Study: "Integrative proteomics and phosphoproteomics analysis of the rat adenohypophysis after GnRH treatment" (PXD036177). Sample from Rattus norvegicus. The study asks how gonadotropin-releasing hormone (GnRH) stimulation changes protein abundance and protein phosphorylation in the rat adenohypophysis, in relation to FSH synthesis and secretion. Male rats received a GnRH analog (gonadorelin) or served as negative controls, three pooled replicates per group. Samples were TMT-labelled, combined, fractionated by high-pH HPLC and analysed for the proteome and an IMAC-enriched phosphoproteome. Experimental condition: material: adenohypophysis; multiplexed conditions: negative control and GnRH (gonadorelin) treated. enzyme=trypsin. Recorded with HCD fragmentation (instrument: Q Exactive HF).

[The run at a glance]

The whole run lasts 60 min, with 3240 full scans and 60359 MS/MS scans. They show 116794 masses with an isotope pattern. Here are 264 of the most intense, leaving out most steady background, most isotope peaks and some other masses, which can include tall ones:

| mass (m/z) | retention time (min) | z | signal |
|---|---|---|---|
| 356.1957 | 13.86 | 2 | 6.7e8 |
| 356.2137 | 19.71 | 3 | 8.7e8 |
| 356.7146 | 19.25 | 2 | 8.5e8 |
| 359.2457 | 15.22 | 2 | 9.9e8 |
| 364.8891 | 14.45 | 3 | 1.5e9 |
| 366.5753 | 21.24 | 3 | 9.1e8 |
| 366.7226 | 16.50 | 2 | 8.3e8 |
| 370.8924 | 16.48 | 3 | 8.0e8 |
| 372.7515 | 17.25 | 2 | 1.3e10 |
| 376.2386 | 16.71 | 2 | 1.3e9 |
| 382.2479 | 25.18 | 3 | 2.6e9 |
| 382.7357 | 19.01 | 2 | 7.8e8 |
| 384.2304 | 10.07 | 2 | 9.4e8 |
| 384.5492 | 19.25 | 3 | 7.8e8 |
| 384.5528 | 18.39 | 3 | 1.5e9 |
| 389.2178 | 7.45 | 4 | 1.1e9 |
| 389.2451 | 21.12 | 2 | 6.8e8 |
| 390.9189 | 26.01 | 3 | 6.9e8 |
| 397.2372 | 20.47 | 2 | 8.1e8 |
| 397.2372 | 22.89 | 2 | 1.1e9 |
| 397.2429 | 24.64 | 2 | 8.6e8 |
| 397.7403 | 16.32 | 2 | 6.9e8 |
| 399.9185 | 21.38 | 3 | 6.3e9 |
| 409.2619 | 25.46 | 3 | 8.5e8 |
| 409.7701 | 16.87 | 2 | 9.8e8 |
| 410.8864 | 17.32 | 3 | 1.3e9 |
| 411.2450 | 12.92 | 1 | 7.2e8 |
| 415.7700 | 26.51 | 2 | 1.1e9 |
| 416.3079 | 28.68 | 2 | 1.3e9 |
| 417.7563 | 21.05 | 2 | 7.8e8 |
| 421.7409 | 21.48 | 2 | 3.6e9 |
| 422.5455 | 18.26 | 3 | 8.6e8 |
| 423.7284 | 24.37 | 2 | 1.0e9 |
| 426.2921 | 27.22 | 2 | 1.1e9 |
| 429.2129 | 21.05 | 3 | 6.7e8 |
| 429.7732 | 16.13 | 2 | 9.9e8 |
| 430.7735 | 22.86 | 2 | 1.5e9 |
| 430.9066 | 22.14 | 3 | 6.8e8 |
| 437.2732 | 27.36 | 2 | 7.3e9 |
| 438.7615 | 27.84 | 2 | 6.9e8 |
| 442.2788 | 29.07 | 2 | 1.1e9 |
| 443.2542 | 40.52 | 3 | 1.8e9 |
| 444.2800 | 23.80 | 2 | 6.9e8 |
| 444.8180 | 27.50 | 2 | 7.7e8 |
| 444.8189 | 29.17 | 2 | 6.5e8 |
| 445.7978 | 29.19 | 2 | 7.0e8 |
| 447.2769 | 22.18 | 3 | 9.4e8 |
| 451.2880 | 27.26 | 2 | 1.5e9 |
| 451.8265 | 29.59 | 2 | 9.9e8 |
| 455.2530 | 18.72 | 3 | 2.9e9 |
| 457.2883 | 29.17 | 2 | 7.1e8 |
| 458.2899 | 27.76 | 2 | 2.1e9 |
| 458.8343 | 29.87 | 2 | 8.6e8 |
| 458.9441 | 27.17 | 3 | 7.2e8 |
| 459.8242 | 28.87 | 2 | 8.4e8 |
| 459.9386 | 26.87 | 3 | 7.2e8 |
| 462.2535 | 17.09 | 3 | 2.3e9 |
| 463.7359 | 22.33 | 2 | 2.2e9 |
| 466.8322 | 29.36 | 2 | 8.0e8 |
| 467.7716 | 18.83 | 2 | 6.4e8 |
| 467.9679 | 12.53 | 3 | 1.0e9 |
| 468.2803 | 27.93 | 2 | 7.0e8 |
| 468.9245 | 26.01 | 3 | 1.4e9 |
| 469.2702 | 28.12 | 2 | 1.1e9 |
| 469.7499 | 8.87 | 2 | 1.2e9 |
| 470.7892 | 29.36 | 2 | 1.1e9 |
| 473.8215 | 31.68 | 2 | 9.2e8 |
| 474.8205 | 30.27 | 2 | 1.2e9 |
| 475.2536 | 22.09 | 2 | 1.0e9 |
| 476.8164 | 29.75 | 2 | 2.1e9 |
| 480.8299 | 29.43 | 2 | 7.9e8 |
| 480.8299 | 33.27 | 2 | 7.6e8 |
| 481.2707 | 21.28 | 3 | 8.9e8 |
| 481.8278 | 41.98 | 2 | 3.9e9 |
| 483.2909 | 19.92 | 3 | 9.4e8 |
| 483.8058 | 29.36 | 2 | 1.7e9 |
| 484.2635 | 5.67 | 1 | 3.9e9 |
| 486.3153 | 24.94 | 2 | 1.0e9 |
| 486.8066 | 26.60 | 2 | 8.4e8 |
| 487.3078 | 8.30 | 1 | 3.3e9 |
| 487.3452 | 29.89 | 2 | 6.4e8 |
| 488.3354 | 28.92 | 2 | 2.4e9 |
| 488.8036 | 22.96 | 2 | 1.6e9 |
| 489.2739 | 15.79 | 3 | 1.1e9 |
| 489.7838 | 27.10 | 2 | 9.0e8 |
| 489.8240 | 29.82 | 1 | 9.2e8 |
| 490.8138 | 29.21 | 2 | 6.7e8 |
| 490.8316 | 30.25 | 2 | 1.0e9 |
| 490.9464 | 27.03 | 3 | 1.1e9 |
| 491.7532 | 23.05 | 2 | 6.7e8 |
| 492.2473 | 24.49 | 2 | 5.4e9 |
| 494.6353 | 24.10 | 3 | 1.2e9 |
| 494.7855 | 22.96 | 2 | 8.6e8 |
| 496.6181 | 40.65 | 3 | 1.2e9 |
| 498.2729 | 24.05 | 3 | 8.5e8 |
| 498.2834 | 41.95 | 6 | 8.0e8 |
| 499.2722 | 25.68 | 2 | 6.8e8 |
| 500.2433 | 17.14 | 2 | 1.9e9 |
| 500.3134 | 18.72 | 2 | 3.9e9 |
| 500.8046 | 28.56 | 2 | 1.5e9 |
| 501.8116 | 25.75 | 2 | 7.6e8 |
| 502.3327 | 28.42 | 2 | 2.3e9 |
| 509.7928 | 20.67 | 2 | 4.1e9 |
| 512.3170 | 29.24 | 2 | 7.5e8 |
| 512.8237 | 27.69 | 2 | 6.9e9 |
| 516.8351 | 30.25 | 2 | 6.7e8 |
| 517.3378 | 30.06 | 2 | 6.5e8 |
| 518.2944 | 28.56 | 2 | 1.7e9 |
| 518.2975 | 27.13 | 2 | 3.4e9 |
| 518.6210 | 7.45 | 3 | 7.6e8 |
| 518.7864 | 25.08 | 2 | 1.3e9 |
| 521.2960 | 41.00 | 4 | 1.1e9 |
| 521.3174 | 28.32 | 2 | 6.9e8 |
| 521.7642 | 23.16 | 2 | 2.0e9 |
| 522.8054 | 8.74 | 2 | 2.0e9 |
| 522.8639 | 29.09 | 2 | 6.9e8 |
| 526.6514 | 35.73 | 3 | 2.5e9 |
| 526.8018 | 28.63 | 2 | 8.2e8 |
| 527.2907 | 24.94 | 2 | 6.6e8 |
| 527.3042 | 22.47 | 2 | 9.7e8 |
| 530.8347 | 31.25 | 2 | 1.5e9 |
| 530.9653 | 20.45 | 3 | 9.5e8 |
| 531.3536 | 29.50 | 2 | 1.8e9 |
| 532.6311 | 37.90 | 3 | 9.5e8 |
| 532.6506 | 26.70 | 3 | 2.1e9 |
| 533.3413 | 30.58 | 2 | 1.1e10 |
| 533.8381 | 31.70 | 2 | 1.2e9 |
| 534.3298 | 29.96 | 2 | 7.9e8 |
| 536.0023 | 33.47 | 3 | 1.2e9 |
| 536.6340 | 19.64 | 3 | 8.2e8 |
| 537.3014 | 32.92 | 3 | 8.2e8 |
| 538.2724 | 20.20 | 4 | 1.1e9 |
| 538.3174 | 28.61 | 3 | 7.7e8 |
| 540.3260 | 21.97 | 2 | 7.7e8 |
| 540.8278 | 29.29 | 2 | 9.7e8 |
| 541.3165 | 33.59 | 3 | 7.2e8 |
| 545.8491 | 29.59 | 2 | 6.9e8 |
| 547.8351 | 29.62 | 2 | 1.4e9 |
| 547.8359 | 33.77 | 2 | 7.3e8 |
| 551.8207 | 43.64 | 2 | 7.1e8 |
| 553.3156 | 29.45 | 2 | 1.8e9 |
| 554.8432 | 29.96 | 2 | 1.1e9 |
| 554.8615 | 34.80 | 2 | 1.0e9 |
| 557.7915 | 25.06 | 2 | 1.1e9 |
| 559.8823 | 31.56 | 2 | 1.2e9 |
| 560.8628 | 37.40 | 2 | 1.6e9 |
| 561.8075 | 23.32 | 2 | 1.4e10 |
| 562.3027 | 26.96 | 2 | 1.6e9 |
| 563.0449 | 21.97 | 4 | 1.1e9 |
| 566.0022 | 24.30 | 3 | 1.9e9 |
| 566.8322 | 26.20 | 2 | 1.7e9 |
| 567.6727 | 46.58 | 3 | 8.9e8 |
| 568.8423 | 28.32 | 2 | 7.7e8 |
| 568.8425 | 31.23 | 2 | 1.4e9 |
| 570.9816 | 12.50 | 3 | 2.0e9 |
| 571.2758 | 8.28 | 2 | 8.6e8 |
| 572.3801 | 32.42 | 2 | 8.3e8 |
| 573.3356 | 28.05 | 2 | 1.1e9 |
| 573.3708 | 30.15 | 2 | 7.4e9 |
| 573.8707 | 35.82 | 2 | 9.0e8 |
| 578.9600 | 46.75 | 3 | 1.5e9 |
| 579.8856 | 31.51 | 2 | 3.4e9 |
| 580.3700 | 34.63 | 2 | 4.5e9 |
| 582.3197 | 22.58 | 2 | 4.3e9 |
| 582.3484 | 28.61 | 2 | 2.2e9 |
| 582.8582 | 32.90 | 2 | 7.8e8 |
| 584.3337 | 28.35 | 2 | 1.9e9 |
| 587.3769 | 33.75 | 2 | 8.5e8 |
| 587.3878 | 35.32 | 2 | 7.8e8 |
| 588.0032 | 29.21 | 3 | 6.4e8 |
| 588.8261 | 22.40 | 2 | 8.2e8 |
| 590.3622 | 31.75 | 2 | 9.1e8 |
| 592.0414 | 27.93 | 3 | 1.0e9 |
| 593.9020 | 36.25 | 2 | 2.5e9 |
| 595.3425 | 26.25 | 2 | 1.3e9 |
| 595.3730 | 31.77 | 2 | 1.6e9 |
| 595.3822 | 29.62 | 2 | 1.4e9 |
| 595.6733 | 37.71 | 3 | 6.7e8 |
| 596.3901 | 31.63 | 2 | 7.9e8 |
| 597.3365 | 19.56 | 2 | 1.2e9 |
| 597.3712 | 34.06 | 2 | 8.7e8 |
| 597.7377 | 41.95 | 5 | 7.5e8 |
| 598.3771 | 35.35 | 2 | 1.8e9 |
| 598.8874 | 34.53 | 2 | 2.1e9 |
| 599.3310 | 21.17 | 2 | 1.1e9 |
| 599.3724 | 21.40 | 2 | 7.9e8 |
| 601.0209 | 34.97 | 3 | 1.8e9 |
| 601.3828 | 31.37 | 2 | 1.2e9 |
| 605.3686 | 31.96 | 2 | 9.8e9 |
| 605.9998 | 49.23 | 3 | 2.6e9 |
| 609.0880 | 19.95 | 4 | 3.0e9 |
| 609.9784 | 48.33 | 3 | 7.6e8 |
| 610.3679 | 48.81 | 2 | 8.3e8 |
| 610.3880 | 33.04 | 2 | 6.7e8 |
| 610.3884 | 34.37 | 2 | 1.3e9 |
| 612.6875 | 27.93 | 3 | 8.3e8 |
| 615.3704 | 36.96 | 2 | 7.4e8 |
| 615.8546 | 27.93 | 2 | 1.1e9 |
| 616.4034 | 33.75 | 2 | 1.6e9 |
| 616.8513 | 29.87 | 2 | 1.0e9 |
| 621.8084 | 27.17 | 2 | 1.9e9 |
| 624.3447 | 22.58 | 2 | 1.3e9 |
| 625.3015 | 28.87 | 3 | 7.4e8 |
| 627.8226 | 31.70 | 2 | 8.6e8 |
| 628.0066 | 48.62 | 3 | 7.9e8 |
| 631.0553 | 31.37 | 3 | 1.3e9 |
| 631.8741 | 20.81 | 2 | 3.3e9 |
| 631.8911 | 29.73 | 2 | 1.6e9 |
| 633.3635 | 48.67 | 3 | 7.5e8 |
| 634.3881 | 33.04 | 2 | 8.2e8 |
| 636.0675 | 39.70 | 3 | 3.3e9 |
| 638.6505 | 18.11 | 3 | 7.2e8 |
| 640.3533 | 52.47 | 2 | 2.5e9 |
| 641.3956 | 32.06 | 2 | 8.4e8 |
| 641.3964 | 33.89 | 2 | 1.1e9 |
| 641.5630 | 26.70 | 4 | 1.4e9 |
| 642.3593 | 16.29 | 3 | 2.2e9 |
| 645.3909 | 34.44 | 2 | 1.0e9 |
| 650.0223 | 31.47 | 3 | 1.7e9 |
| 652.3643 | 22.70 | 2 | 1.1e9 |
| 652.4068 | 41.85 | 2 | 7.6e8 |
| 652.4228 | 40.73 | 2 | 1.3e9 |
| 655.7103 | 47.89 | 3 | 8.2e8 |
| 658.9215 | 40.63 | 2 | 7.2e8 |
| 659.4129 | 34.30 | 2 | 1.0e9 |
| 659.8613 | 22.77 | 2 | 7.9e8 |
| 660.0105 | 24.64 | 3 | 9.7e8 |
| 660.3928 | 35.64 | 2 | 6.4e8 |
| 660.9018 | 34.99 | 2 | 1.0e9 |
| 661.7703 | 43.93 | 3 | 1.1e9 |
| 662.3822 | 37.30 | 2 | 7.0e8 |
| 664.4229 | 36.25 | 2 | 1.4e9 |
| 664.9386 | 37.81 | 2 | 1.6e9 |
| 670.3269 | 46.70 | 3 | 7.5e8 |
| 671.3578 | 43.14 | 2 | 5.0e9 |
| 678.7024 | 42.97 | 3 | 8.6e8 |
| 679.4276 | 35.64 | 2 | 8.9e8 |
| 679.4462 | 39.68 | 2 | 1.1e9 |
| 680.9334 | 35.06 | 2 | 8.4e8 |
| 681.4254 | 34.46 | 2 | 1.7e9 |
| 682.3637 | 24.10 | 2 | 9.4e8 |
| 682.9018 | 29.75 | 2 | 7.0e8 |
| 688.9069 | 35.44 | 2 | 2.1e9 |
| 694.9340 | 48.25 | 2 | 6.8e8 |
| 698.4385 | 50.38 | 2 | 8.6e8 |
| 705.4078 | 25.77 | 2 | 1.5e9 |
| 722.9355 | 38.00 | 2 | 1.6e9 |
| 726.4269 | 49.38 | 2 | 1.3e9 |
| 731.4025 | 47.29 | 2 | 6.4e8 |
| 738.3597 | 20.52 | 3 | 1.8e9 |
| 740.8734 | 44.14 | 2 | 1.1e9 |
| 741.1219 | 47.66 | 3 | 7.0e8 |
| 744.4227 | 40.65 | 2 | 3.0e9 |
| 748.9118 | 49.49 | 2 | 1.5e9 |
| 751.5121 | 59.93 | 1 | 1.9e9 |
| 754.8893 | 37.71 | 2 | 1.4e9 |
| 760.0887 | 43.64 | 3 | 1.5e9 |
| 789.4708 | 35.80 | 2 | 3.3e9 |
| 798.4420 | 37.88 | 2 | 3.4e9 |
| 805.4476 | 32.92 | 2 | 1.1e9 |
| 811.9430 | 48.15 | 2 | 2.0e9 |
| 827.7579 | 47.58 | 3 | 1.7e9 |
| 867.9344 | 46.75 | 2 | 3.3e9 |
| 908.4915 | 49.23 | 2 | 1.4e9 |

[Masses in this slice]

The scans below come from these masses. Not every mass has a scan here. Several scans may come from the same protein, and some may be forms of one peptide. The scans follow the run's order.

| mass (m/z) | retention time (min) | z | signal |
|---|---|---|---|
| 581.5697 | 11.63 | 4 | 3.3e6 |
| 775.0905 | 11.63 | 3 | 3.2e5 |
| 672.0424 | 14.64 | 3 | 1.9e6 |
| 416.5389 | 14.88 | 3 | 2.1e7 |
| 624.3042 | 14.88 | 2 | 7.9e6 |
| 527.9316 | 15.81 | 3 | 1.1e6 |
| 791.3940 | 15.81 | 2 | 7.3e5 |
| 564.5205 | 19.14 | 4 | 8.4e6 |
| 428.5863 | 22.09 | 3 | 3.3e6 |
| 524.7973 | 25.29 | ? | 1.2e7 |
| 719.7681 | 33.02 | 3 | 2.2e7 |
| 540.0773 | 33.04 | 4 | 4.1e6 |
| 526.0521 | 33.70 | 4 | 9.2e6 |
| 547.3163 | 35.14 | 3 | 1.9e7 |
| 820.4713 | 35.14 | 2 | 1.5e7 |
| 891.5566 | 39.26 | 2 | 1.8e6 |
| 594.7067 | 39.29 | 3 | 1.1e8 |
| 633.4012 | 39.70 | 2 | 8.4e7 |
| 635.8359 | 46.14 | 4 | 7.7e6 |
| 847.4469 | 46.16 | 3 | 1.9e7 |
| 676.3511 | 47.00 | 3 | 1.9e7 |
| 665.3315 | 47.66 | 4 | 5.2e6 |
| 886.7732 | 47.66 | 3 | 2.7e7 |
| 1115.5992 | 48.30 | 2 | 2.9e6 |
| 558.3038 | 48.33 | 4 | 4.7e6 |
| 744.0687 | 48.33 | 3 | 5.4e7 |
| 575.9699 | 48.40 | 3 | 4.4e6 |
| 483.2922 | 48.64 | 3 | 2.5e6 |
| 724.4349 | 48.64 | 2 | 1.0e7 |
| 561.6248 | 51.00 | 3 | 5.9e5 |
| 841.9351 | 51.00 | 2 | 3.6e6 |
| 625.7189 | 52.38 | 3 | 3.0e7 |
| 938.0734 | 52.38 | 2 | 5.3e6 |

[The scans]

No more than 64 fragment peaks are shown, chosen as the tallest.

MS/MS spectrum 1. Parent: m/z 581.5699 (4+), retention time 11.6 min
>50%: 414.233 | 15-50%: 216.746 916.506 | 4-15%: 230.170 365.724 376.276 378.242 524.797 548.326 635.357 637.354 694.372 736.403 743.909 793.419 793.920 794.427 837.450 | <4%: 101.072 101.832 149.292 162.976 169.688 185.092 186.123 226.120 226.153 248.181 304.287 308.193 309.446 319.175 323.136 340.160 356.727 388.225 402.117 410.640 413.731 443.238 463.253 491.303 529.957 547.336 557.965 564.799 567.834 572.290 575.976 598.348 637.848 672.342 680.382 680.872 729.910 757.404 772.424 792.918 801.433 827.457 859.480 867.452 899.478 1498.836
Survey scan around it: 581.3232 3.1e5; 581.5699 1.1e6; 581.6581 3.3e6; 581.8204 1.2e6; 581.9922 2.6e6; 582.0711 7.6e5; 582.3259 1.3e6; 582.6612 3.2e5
Possible peptides: {"(tmt)-TAHRPAGQPQNVTTSGDK(tmt)": "99%"}
Source protein: ADP-ribosylation factor GTPase-activating protein 1 (Arfgap1, Q62848)
Matched peaks: 694.372 b11++, 524.797 b8++, 548.326 y3, 635.357 y4, 376.276 y1, 736.403 y5, 637.354 b10++, 837.450 y6, 230.170 intact tag, 794.427 b13++, 743.909 b12++, 491.303 y2, 340.160 internal PQN, 463.253 b11+++, 388.225 b5-NH3++, 101.072 imm(Q), 226.120 internal PAG, 529.957 b13+++, 757.404 y13-H2O++

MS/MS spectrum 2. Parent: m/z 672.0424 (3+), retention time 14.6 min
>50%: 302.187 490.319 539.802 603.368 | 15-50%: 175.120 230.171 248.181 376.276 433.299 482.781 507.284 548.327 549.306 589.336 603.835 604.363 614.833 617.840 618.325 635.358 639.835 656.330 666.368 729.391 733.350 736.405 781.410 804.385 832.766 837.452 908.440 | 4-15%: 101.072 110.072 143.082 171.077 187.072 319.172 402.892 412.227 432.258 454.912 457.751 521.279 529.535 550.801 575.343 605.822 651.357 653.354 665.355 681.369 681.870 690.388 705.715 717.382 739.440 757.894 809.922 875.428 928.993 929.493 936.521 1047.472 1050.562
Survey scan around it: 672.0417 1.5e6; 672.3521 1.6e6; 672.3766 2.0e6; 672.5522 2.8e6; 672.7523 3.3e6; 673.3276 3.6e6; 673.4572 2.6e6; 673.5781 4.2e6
Compared with scan 1, this peptide measures about 309.15 Da lighter. Shared peaks include that scan's y1, y3, y4, y5 and y6. Shifted by that mass, divided by the ion's charge: that scan's b10++ to 482.781 (b7++ here), b11++ to 539.802 (b8++ here), b12++ to 589.336 (b9++ here).
Possible peptides: {"(tmt)-RPAGQPQNVTTSGDK(tmt)": "98%"}
Source protein: ADP-ribosylation factor GTPase-activating protein 1 (Arfgap1, Q62848)
Matched peaks: 539.802 b8++, 837.452 y6, 618.325 y4-NH3, 376.276 y1, 589.336 b9++, 666.368 parent-NH3+++, 736.405 y5, 635.358 y4, 230.171 intact tag, 548.327 y3, 482.781 b7++, 681.870 b11-NH3++, 757.894 y13-NH3++, 739.440 b5, 1050.562 y8, 690.388 b11++, 936.521 y7, 101.072 imm(Q)

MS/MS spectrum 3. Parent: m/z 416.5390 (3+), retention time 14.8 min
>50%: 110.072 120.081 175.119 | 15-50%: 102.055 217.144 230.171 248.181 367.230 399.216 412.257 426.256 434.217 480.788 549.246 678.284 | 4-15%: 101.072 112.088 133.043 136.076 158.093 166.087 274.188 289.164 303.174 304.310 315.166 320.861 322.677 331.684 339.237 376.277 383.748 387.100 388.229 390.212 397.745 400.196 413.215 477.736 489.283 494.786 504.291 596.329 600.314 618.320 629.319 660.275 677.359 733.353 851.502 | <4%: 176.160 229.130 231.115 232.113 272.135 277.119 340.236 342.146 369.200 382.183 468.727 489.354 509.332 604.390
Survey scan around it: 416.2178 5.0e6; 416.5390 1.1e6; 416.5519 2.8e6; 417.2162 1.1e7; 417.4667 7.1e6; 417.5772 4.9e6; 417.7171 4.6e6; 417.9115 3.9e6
Possible peptides: {"(tmt)-HHTGYEQF": "99%"}
Source protein: Lysosome-associated membrane glycoprotein 2 (Lamp2, P17046)
Matched peaks: 110.072 imm(H), 120.081 imm(F), 367.230 b1, 230.171 intact tag, 102.055 imm(E), 166.087 y1, 331.684 b4++, 413.215 b5++, 101.072 imm(Q), 477.736 b6++, 339.237 a1, 303.174 b3++, 136.076 imm(Y), 504.291 b2, 322.677 b4-H2O++, 277.119 y2-NH3, 468.727 b6-H2O++

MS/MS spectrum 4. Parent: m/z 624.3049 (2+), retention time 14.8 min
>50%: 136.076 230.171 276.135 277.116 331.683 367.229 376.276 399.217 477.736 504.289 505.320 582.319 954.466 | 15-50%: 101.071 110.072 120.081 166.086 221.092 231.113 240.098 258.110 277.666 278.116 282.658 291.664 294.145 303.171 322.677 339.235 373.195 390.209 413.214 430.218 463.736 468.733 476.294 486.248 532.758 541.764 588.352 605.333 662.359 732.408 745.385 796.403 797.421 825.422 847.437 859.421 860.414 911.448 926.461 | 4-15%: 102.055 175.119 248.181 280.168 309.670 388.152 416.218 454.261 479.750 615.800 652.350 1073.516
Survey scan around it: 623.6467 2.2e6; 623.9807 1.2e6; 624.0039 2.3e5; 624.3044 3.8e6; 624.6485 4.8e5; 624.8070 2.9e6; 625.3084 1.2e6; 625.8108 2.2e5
The same neutral mass as scan 3, in a different charge state and at about the same time. Shared peaks include that scan's b1, b2, b4++, b5++, b6++ and y1.
Possible peptides: {"(tmt)-HHTGYEQF": "99%"}
Source protein: Lysosome-associated membrane glycoprotein 2 (Lamp2, P17046)
Matched peaks: 477.736 b6++, 367.229 b1, 136.076 imm(Y), 504.289 b2, 230.171 intact tag, 954.466 b6, 276.135 y2-H2O, 277.116 y2-NH3, 331.683 b4++, 825.422 b5, 413.214 b5++, 541.764 b7++, 101.071 imm(Q), 797.421 a5, 605.333 b3, 166.086 y1, 662.359 b4, 120.081 imm(F), 240.098 internal EQ-H2O, 468.733 b6-H2O++, 258.110 internal EQ, 294.145 y2, 339.235 a1, 322.677 b4-H2O++, 110.072 imm(H), 532.758 b7-H2O++, 221.092 internal GY, 476.294 a2, 102.055 imm(E)
Apparently also in the isolation window: (tmt)-HSQYNVDGSM(ox)EK(tmt), charge 3, m/z 623.65; its peaks: 376.276 y1, 454.261 b2, 505.320 y2, 582.319 b3, 652.350 y3, 745.385 b4, 796.403 y5, 859.421 b5, 1073.516 b7

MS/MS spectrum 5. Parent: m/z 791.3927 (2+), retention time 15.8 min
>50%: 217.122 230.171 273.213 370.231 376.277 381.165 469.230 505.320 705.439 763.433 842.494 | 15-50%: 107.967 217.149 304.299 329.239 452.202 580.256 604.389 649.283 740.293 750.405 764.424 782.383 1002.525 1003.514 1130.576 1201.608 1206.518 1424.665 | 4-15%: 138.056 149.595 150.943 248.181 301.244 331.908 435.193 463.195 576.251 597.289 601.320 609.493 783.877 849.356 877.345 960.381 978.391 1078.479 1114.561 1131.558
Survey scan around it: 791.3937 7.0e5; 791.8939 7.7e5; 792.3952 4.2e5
Possible peptides: {"(tmt)-C(triox)AQC(cam)HTVEK(tmt)": "90%"}
Source protein: Cytochrome c, somatic (Cycs, P62898) (or a close relative)
Matched peaks: 230.171 intact tag, 505.320 y2, 376.277 y1, 381.165 b1, 705.439 y4, 842.494 y5, 1002.525 y6, 580.256 b3, 604.389 y3, 452.202 b2, 782.383 parent-H2O++, 1201.608 y8, 1130.576 y7, 1206.518 b8, 740.293 b4, 877.345 b5, 601.320 y8++, 960.381 b6-H2O, 849.356 a5, 978.391 b6

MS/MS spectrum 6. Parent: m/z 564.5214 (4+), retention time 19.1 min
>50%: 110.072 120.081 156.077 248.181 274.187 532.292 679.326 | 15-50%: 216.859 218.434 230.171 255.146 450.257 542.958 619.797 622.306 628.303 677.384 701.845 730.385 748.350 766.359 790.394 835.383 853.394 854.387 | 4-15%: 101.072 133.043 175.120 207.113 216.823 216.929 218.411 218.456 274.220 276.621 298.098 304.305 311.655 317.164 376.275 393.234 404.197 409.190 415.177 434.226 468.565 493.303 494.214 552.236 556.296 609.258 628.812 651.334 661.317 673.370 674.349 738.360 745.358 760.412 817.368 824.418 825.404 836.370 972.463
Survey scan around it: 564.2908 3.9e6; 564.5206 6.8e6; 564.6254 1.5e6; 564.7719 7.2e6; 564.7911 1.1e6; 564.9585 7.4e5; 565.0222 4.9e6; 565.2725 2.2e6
Possible peptides: {"(tmt)-QEC(cam)K(tmt)C(cam)HGMSGSC(cam)TVR": "70%", "something unlisted": "30%"}
Source protein: Protein Wnt (Wnt1, A6KCA8), if the peptide is right
Matched peaks: 274.187 y2, 110.072 imm(H), 679.326 y6, 622.306 y5, 766.359 y7, 748.350 y7-H2O, 230.171 intact tag, 745.358 b8++, 101.072 imm(Q), 175.120 y1, 311.655 y5++, 661.317 y6-H2O, 651.334 b6++, 133.043 imm(C(cam))

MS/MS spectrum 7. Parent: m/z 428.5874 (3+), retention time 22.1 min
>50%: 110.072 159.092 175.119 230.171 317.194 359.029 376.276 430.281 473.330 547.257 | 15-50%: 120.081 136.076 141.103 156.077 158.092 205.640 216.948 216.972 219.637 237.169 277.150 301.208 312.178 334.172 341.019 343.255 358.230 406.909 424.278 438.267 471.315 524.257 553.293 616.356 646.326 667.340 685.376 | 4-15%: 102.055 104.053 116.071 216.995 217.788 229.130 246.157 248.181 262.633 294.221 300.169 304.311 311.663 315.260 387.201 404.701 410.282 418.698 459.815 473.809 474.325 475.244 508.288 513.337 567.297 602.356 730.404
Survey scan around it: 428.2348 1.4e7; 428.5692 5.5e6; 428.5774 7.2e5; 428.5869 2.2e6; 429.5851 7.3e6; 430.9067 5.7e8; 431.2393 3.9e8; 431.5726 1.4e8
Possible peptides: {"(tmt)-LQQPIYHR": "80%", "something unlisted": "20%"}
Source protein: Apomucin (Oprpn, Q62605), if the peptide is right
Matched peaks: 175.119 y1, 110.072 imm(H), 230.171 intact tag, 312.178 y2, 343.255 b1, 471.315 b2, 158.092 y1-NH3, 685.376 y5, 136.076 imm(Y), 229.130 y5+++, 475.244 y3, 315.260 a1
Apparently also in the isolation window: (tmt)-AHDNWLAAR, charge 3, m/z 428.24; its peaks: 246.157 y2, 317.194 y3, 430.281 y4, 438.267 b2, 553.293 b3, 616.356 y5, 667.340 b4, 730.404 y6

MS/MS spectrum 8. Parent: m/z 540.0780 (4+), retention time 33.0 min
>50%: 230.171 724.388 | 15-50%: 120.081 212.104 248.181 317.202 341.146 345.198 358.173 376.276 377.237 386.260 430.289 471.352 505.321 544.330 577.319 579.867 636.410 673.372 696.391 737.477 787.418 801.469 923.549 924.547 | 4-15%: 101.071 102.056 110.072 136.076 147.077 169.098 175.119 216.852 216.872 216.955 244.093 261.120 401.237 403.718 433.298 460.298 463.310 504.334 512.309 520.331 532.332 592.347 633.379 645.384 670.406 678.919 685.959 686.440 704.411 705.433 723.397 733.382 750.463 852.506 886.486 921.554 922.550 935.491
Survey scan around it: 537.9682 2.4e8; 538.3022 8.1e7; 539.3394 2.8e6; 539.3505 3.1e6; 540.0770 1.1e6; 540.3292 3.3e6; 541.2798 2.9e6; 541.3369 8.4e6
Possible peptides: {"(tmt)-SLNENVLK(tmt)PAQEK(tmt)": "99%"}
Source protein: ADP-ribosylation factor GTPase-activating protein 1 (Arfgap1, Q62848)
Matched peaks: 230.171 intact tag, 801.469 y5, 636.410 y7++, 376.276 y1, 787.418 b5, 544.330 b3, 673.372 b4, 579.867 y6++, 317.202 b1, 505.321 y2, 430.289 b2, 678.919 b8++, 102.056 imm(E), 633.379 y3, 401.237 y5++, 704.411 y4, 886.486 b6, 101.071 imm(Q), 670.406 b8-NH3++

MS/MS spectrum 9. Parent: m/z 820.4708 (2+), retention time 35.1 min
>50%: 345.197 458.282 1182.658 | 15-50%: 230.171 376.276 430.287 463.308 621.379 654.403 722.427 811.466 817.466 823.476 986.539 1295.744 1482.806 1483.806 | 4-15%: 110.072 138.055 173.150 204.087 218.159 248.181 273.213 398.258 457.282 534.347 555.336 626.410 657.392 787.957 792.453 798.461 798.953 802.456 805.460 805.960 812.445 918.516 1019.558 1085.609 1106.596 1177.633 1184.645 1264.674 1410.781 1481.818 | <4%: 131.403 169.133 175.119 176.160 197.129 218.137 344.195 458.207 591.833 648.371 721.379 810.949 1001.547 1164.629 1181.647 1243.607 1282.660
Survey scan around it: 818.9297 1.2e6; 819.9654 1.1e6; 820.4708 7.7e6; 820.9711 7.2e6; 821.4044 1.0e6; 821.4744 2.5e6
Possible peptides: {"(tmt)-DLPVYTTSASK(tmt)": "99%"}
Source protein: Palmitoyltransferase (Zdhhc20, E9PT74)
Matched peaks: 458.282 b2, 345.197 b1, 1182.658 y9, 230.171 intact tag, 430.287 a2, 376.276 y1, 986.539 y7, 823.476 y6, 654.403 b4, 463.308 y2, 811.466 parent-H2O++, 722.427 y5, 621.379 y4, 1295.744 y10, 817.466 b5, 534.347 y3, 555.336 b3, 626.410 a4, 918.516 b6, 1085.609 y8, 1019.558 b7, 1177.633 b9, 805.460 y6-H2O, 1264.674 b10, 1106.596 b8, 648.371 y10++, 197.129 internal PV, 169.133 internal PV-CO, 591.833 y9++, 1001.547 b7-H2O

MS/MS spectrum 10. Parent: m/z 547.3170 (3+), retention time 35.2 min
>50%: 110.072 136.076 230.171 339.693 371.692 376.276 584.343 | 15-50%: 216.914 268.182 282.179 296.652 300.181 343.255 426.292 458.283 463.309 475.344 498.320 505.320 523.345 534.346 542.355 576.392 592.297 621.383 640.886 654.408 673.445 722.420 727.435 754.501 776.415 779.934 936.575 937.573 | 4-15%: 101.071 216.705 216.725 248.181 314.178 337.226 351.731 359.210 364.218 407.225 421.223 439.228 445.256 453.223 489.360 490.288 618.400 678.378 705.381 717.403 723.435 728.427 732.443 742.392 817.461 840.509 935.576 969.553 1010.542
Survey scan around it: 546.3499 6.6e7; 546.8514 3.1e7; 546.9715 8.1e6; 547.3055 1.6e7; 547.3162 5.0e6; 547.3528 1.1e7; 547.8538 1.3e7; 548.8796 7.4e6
Same neutral mass as scan 9, at another charge and at about the same time. Shared peaks include that scan's b2, b4, b5, y1, y2, y3, y4 and y5.
Possible peptides: {"(tmt)-DLPVYTTSASK(tmt)": "98%"}
Source protein: Palmitoyltransferase (Zdhhc20, E9PT74)
Matched peaks: 376.276 y1, 230.171 intact tag, 136.076 imm(Y), 654.408 b4, 722.420 y5, 463.309 y2, 621.383 y4, 458.283 b2, 534.346 y3, 817.461 b5

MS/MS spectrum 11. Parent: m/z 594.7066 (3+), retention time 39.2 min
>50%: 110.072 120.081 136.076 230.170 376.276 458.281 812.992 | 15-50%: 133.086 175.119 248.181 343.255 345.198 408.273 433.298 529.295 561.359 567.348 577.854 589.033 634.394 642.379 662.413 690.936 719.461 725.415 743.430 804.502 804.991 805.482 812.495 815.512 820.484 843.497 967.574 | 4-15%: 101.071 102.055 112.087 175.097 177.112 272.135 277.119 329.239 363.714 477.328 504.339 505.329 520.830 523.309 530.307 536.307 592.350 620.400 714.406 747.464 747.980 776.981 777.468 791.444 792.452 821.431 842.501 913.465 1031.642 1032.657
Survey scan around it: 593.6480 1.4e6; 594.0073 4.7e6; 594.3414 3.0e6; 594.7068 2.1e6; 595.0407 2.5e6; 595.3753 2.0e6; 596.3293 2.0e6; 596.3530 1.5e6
Possible peptides: {"(tmt)-DLK(tmt)PQNLLINR": "99%"}
Source protein: Cyclin-dependent kinase 5 (Cdk5, Q03114)
Matched peaks: 230.170 intact tag, 458.281 b2, 175.119 y1, 408.273 b3++, 589.033 parent-NH3+++, 634.394 b7++, 690.936 b8++, 967.574 y8, 577.854 b6++, 719.461 y10++, 345.198 b1, 804.502 b10++, 112.087 imm(R-NH3), 101.071 imm(Q), 520.830 b5++, 272.135 y2-NH3

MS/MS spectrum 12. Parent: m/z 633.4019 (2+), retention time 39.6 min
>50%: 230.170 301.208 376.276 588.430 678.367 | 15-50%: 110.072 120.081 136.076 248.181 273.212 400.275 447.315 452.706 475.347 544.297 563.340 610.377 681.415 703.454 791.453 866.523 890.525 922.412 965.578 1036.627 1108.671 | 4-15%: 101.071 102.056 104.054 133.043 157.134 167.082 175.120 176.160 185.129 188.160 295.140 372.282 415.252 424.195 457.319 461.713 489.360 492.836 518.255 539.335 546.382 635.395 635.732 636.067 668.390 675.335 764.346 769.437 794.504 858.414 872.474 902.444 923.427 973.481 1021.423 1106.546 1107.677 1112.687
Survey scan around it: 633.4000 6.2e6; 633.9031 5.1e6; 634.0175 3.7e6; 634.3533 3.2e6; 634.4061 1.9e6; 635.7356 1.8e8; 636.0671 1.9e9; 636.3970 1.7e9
Possible peptides: {"(tmt)-AVYDIVK(tmt)": "90%"}
Source protein: Erlin-2 (Erlin2, B5DEH2)
Matched peaks: 376.276 y1, 230.170 intact tag, 678.367 b4, 301.208 b1, 588.430 y3, 400.275 b2, 866.523 y5, 136.076 imm(Y), 791.453 b5, 475.347 y2, 965.578 y6, 703.454 y4, 273.212 a1, 890.525 b6, 563.340 b3, 372.282 a2

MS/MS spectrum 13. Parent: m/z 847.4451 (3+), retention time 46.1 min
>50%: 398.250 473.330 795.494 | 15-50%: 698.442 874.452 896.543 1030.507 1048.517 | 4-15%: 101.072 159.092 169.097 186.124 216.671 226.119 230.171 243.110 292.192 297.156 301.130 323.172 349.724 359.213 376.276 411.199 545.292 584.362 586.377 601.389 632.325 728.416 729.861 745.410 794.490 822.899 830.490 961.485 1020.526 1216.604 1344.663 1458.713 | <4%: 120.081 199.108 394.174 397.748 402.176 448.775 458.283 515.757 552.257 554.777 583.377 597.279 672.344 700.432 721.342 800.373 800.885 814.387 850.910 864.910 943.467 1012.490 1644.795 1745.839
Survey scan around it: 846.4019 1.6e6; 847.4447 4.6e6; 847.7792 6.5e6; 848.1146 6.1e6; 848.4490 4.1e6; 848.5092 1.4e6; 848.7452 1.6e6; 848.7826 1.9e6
Possible peptides: {"(tmt)-EWSLESSPAQNWTPPQPK(tmt)": "99%"}
Source protein: ADP-ribosylation factor GTPase-activating protein 1 (Arfgap1, Q62848)
Matched peaks: 398.250 y5++, 795.494 y5, 473.330 y2, 1048.517 b7, 698.442 y4, 874.452 b5, 1030.507 b7-H2O, 896.543 y6, 297.156 internal PAQ, 961.485 b6, 159.092 imm(W), 376.276 y1, 745.410 b4, 230.171 intact tag, 601.389 y3, 1216.604 b9, 349.724 y4++, 411.199 internal PAQN, 226.119 internal PQ, 1344.663 b10, 323.172 internal PPQ, 584.362 y3-NH3, 632.325 b3, 1458.713 b11, 359.213 b1, 101.072 imm(Q), 545.292 b2, 1020.526 a7, 243.110 internal QN, 301.130 internal NW, 169.097 internal PA, 943.467 b6-H2O, 1745.839 b13, 583.377 y3-H2O, 402.176 internal NWT, 597.279 internal PAQNW, 448.775 y6++, 1644.795 b12, 199.108 internal TP

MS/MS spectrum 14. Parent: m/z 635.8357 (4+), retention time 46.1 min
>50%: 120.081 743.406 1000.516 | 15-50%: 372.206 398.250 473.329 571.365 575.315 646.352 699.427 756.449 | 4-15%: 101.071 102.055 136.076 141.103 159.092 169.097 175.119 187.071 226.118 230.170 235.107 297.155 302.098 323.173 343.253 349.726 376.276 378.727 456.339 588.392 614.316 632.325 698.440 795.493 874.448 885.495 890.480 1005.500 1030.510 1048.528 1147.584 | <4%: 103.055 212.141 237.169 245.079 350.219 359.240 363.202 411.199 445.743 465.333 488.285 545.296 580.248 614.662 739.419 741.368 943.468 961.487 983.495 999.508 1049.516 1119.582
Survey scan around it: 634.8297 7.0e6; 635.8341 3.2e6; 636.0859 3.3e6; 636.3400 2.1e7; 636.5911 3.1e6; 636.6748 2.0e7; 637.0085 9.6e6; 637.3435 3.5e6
Same neutral mass as scan 13, at another charge and at about the same time. Recurring here: that scan's b6, b7, y1, y2, y4, y4++, y5 and y5++.
Possible peptides: {"(tmt)-EWSLESSPAQNWTPPQPK(tmt)": "99%"}
Source protein: ADP-ribosylation factor GTPase-activating protein 1 (Arfgap1, Q62848)
Matched peaks: 473.329 y2, 398.250 y5++, 102.055 imm(E), 795.493 y5, 376.276 y1, 230.170 intact tag, 874.448 b5, 698.440 y4, 614.316 b3-H2O, 632.325 b3, 1048.528 b7, 101.071 imm(Q), 297.155 internal PAQ, 1030.510 b7-H2O, 159.092 imm(W), 323.173 internal PPQ, 349.726 y4++, 943.468 b6-H2O, 961.487 b6, 411.199 internal PAQN, 237.169 y2++, 545.296 b2

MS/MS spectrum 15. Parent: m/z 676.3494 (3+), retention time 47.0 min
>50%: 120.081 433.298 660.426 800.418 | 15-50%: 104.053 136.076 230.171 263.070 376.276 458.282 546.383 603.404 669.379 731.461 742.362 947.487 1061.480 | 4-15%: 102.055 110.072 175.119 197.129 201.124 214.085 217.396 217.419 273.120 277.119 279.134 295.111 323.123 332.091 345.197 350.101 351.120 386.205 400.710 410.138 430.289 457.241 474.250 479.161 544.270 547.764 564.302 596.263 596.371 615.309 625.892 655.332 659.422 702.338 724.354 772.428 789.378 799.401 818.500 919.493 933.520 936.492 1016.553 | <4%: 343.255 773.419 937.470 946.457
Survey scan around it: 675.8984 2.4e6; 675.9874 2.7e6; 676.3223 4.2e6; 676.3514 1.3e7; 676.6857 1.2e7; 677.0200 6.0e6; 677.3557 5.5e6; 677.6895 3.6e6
Possible peptides: {"(tmt)-DIPNMFM(ox)DSAGGLGK(tmt)": "99%"}
Source protein: Erlin-2 (Erlin2, B5DEH2)
Matched peaks: 433.298 y2, 120.081 imm(F), 660.426 y5, 800.418 b5, 669.379 b4, 458.282 b2, 947.487 b6, 603.404 y4, 376.276 y1, 230.171 intact tag, 731.461 y6, 104.053 imm(M), 546.383 y3, 263.070 internal M(ox)D, 332.091 internal M(ox)DS-H2O, 345.197 b1, 772.428 a5, 273.120 internal SAGG, 818.500 y7, 410.138 internal FM(ox)D, 933.520 y8, 430.289 a2, 919.493 a6, 295.111 internal FM(ox), 350.101 internal M(ox)DS, 1016.553 y9-CH4SO

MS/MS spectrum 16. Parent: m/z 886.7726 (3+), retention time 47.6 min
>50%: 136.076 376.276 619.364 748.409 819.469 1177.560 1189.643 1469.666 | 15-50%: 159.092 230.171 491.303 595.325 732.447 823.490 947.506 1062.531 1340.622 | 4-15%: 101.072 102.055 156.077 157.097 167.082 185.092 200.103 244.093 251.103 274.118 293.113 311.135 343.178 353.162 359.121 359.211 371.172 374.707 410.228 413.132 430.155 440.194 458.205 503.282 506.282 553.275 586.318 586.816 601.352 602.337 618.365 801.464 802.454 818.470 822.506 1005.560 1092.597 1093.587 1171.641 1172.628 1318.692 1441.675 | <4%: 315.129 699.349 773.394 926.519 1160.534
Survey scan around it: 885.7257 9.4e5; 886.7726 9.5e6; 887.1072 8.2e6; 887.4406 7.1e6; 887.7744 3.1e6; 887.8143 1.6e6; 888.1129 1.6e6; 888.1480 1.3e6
Possible peptides: {"(tmt)-EFLEAQDDYEPSWSLQDK(tmt)": "99%"}
Source protein: ADP-ribosylation factor GTPase-activating protein 1 (Arfgap1, Q62848)
Matched peaks: 619.364 b3, 1189.643 y8, 748.409 b4, 136.076 imm(Y), 1177.560 b8, 1469.666 b10, 376.276 y1, 491.303 y2, 159.092 imm(W), 595.325 y8++, 732.447 y4, 947.506 b6, 1340.622 b9, 230.171 intact tag, 1062.531 b7, 185.092 internal PS, 1005.560 y6, 506.282 b2, 293.113 internal YE, 353.162 internal PSW-H2O, 1092.597 y7, 200.103 internal AQ, 359.121 internal QDD, 602.337 y3-NH3, 430.155 internal AQDD, 359.211 b1, 458.205 internal PSWS, 157.097 internal PS-CO, 371.172 internal PSW, 274.118 internal SW, 1441.675 a10, 1171.641 y8-H2O, 244.093 internal QD, 102.055 imm(E), 586.816 y8-NH3++, 586.318 y8-H2O++, 802.454 y5-NH3, 101.072 imm(Q), 1318.692 y9, 503.282 y6++, 801.464 y5-H2O, 167.082 internal PS-H2O, 601.352 b3-H2O, 1160.534 b8-NH3, 315.129 internal AQD, 699.349 internal PSWSLQ

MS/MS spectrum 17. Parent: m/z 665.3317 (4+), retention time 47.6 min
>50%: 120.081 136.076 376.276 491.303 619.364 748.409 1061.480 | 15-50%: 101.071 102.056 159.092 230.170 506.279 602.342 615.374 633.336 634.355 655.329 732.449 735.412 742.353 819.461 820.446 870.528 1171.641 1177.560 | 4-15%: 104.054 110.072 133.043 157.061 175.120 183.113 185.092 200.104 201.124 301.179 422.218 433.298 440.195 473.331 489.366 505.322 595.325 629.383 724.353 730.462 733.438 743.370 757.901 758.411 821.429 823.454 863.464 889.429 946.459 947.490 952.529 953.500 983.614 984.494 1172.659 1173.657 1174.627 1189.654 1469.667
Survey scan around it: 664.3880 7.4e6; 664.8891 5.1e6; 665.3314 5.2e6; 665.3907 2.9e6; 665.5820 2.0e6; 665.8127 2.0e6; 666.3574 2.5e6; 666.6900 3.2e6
The same neutral mass as scan 16, in a different charge state and at about the same time. Shared peaks include that scan's b6, b8, b10, y1, y2, y4, y8 and y8++.
Possible peptides: {"(tmt)-EFLEAQDDYEPSWSLQDK(tmt)": "99%"}
Source protein: ADP-ribosylation factor GTPase-activating protein 1 (Arfgap1, Q62848)
Matched peaks: 376.276 y1, 619.364 b3, 120.081 imm(F), 748.409 b4, 491.303 y2, 136.076 imm(Y), 159.092 imm(W), 819.461 b5, 230.170 intact tag, 506.279 b2, 732.449 y4, 101.071 imm(Q), 102.056 imm(E), 602.342 y3-NH3, 1177.560 b8, 1171.641 y8-H2O, 595.325 y8++, 1189.654 y8, 200.104 internal AQ, 947.490 b6, 1469.667 b10, 201.124 internal SL, 185.092 internal PS, 301.179 y3-H2O++, 183.113 internal SL-H2O

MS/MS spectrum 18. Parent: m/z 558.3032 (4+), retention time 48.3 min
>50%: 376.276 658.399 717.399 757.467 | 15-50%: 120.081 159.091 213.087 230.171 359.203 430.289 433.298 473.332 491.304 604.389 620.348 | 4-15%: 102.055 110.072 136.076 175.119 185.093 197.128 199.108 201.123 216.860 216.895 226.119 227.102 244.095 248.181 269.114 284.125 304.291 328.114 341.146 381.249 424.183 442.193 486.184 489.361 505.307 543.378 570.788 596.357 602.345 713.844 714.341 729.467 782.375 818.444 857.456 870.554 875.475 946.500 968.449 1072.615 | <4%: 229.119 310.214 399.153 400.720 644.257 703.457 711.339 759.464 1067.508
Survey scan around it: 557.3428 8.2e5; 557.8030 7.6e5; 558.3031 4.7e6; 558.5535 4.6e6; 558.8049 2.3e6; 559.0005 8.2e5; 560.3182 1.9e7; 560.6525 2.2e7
Possible peptides: {"(tmt)-SLLDVISDPDAGTPEDK(tmt)": "99%"}
Source protein: Sec1 family domain-containing protein 1 (Scfd1, Q62991)
Matched peaks: 658.399 b4, 376.276 y1, 757.467 b5, 717.399 y4, 491.304 y2, 359.203 y4++, 213.087 internal DP, 620.348 y3, 230.171 intact tag, 430.289 b2, 284.125 internal PDA, 1072.615 b8, 875.475 y6, 199.108 internal TP, 543.378 b3, 870.554 b6, 570.788 y9-H2O++, 341.146 internal PDAG, 328.114 internal DPD, 818.444 y5, 227.102 internal PE, 729.467 a5, 602.345 y3-H2O, 102.055 imm(E), 857.456 y6-H2O, 201.123 internal IS, 185.093 internal DP-CO, 244.095 internal DAG, 442.193 internal PDAGT, 946.500 y7, 229.119 internal LD, 400.720 y5-H2O++, 399.153 internal DPDA

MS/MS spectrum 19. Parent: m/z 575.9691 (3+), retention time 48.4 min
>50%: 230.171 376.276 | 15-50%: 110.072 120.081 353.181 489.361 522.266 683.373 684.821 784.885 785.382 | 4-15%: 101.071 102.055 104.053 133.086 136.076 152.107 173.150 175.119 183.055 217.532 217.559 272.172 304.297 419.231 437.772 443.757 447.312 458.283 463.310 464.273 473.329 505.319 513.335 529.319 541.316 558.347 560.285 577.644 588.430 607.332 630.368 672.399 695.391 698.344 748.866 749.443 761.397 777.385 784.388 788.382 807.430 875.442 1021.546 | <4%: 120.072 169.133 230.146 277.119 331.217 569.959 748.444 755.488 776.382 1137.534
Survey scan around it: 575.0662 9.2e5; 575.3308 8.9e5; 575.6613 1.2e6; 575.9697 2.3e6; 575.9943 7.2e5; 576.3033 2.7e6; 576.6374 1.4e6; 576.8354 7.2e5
Possible peptides: {"(tmt)-TFESLVDFC(cam)K(tmt) with a sodium ion in place of a proton (+21.982 Da) (unlocalised)": "90%"}
Source protein: Hydroxyacyl-coenzyme A dehydrogenase, mitochondrial (Hadh, Q9WVK7)
Matched peaks: 376.276 y1, 230.171 intact tag, 120.081 imm(F), 683.373 y3, 560.285 y7++, 698.344 y9++, 607.332 b3, 102.055 imm(E), 807.430 b5, 331.217 b1, 569.959 parent-H2O+++

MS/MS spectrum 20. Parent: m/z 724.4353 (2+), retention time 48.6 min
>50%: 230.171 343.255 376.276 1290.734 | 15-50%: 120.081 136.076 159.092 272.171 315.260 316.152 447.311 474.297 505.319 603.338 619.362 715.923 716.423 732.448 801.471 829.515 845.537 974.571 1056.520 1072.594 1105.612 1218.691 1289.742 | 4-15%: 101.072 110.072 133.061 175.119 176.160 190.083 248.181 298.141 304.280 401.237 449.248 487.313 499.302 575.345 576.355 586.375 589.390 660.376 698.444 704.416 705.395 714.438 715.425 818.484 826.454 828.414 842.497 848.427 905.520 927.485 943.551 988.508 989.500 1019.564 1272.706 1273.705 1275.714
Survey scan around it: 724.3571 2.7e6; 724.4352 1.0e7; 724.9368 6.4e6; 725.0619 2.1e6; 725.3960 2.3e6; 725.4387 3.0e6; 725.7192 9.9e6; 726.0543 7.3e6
Possible peptides: {"(tmt)-LMELLNEK(tmt)": "99%"}
Source protein: DEP domain containing MTOR-interacting protein (Deptor, F1M8Y4)
Matched peaks: 230.171 intact tag, 376.276 y1, 343.255 b1, 716.423 b4, 603.338 b3, 1105.612 y7, 619.362 y3, 315.260 a1, 732.448 y4, 474.297 b2, 715.923 parent-NH3++, 845.537 y5, 974.571 y6, 829.515 b5, 1072.594 b7, 505.319 y2, 943.551 b6, 715.425 parent-H2O++, 575.345 a3, 714.438 y4-H2O, 487.313 y2-H2O

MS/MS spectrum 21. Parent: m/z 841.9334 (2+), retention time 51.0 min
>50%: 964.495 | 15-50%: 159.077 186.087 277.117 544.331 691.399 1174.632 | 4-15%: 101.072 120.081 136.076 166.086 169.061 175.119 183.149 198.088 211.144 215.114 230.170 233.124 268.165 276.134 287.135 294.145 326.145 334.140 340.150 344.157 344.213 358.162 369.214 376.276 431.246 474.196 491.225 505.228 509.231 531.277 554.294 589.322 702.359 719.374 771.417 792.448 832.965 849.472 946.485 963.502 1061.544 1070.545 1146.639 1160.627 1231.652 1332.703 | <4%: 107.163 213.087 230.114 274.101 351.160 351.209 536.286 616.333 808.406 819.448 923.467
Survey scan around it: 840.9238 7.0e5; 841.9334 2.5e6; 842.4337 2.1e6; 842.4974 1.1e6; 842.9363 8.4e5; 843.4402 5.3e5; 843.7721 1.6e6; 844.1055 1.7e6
Possible peptides: {"(tmt)-NSLFTGDPLGTGQF": "99%"}
Source protein: Sec1 family domain-containing protein 1 (Scfd1, Q62991)
Matched peaks: 964.495 b7, 186.087 internal GQ, 691.399 b4, 1174.632 b9, 544.331 b3, 277.117 y2-NH3, 159.077 internal TG, 230.170 intact tag, 276.134 y2-H2O, 792.448 b5, 120.081 imm(F), 719.374 y7, 334.140 y3-NH3, 344.157 internal GTGQ, 183.149 internal PL-CO, 101.072 imm(Q), 1231.652 b10, 849.472 b6, 431.246 b2, 1146.639 a9, 268.165 internal PLG, 211.144 internal PL, 1061.544 b8, 344.213 b1, 294.145 y2, 554.294 internal PLGTGQ, 287.135 internal TGQ, 946.485 b7-H2O, 369.214 internal PLGT, 491.225 y5-H2O, 166.086 y1, 1332.703 b11, 509.231 y5, 213.087 internal DP, 274.101 internal TGD

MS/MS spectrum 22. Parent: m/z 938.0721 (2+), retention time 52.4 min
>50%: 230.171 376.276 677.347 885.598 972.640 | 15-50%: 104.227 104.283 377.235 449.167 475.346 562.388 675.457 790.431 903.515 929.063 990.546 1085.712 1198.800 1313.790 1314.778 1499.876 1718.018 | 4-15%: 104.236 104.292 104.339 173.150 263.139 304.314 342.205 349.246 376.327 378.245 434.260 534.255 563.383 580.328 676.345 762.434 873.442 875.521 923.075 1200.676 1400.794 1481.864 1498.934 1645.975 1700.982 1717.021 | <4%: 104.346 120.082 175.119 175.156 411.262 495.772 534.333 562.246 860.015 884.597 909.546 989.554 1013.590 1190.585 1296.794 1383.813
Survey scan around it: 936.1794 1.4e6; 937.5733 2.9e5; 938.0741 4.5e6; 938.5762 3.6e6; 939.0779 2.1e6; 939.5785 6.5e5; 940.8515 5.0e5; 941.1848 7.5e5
Possible peptides: {"(tmt)-FGQDIISPLLSVK(tmt)": "99%"}
Source protein: Sec1 family domain-containing protein 1 (Scfd1, Q62991)
Matched peaks: 677.347 b4, 376.276 y1, 885.598 y6, 230.171 intact tag, 972.640 y7, 903.515 b6, 790.431 b5, 990.546 b7, 1198.800 y9, 1085.712 y8, 377.235 b1, 475.346 y2, 675.457 y4, 929.063 parent-H2O++, 1499.876 b12, 1200.676 b9, 434.260 b2, 1400.794 b11, 349.246 a1, 1481.864 b12-H2O, 875.521 a6, 762.434 a5, 342.205 internal DII, 534.333 a3, 120.082 imm(F), 411.262 internal IISP, 1296.794 y10-NH3

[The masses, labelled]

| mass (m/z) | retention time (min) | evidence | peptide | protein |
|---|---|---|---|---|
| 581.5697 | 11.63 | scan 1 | (tmt)-TAHRPAGQPQNVTTSGDK(tmt) | Arfgap1 |
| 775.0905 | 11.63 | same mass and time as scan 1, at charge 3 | (tmt)-TAHRPAGQPQNVTTSGDK(tmt) | Arfgap1 |
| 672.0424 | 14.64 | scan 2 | (tmt)-RPAGQPQNVTTSGDK(tmt) | Arfgap1 |
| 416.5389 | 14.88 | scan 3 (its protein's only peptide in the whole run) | (tmt)-HHTGYEQF | Lamp2 (rests on one peptide) |
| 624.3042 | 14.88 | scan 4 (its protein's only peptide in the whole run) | (tmt)-HHTGYEQF | Lamp2 (rests on one peptide) |
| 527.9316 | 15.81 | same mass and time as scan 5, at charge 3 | (tmt)-C(triox)AQC(cam)HTVEK(tmt) | Cycs (or a close relative) |
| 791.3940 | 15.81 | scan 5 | (tmt)-C(triox)AQC(cam)HTVEK(tmt) | Cycs (or a close relative) |
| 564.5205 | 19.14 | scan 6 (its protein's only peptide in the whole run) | (tmt)-QEC(cam)K(tmt)C(cam)HGMSGSC(cam)TVR (uncertain) | Wnt1, if the peptide is right (rests on one peptide) |
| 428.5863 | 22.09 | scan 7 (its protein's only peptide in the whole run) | (tmt)-LQQPIYHR (uncertain) | Oprpn, if the peptide is right (rests on one peptide) |
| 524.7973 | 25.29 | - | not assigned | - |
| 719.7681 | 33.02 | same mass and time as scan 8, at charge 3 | (tmt)-SLNENVLK(tmt)PAQEK(tmt) | Arfgap1 |
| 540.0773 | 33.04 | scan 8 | (tmt)-SLNENVLK(tmt)PAQEK(tmt) | Arfgap1 |
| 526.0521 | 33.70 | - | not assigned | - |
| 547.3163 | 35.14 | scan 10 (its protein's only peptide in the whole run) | (tmt)-DLPVYTTSASK(tmt) | Zdhhc20 (rests on one peptide) |
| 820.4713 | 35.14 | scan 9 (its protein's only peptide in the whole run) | (tmt)-DLPVYTTSASK(tmt) | Zdhhc20 (rests on one peptide) |
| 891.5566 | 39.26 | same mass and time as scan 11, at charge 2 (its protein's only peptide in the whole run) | (tmt)-DLK(tmt)PQNLLINR | Cdk5 (rests on one peptide) |
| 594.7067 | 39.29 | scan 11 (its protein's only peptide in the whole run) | (tmt)-DLK(tmt)PQNLLINR | Cdk5 (rests on one peptide) |
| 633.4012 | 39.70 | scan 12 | (tmt)-AVYDIVK(tmt) | Erlin2 |
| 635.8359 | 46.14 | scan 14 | (tmt)-EWSLESSPAQNWTPPQPK(tmt) | Arfgap1 |
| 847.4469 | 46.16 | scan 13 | (tmt)-EWSLESSPAQNWTPPQPK(tmt) | Arfgap1 |
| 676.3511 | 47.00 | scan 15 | (tmt)-DIPNMFM(ox)DSAGGLGK(tmt) | Erlin2 |
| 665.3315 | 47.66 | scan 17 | (tmt)-EFLEAQDDYEPSWSLQDK(tmt) | Arfgap1 |
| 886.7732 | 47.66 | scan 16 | (tmt)-EFLEAQDDYEPSWSLQDK(tmt) | Arfgap1 |
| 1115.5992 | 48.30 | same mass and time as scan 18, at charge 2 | (tmt)-SLLDVISDPDAGTPEDK(tmt) | Scfd1 |
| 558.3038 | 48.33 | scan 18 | (tmt)-SLLDVISDPDAGTPEDK(tmt) | Scfd1 |
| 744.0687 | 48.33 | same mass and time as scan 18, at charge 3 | (tmt)-SLLDVISDPDAGTPEDK(tmt) | Scfd1 |
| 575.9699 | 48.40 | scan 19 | (tmt)-TFESLVDFC(cam)K(tmt) + a sodium ion in place of a proton (+21.982 Da) (site open) | Hadh |
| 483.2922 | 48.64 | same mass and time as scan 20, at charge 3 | (tmt)-LMELLNEK(tmt) | Deptor |
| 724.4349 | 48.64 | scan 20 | (tmt)-LMELLNEK(tmt) | Deptor |
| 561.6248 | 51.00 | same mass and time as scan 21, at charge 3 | (tmt)-NSLFTGDPLGTGQF | Scfd1 |
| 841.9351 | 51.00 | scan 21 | (tmt)-NSLFTGDPLGTGQF | Scfd1 |
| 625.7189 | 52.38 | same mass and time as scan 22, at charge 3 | (tmt)-FGQDIISPLLSVK(tmt) | Scfd1 |
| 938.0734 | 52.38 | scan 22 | (tmt)-FGQDIISPLLSVK(tmt) | Scfd1 |

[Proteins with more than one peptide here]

- Scans 1, 2, 8, 13, 14, 16 and 17: 5 peptides of ADP-ribosylation factor GTPase-activating protein 1 (Arfgap1, Q62848). These scans cover residues 85-102, 123-140, 145-162 and 246-258 of its 415 residues.
- Scans 12 and 15: 2 peptides of Erlin-2 (Erlin2, B5DEH2). These scans cover residues 99-105 and 300-314 of its 339 residues.
- Scans 18, 21 and 22: 3 peptides of Sec1 family domain-containing protein 1 (Scfd1, Q62991). These scans cover residues 46-58, 233-246 and 432-448 of its 637 residues.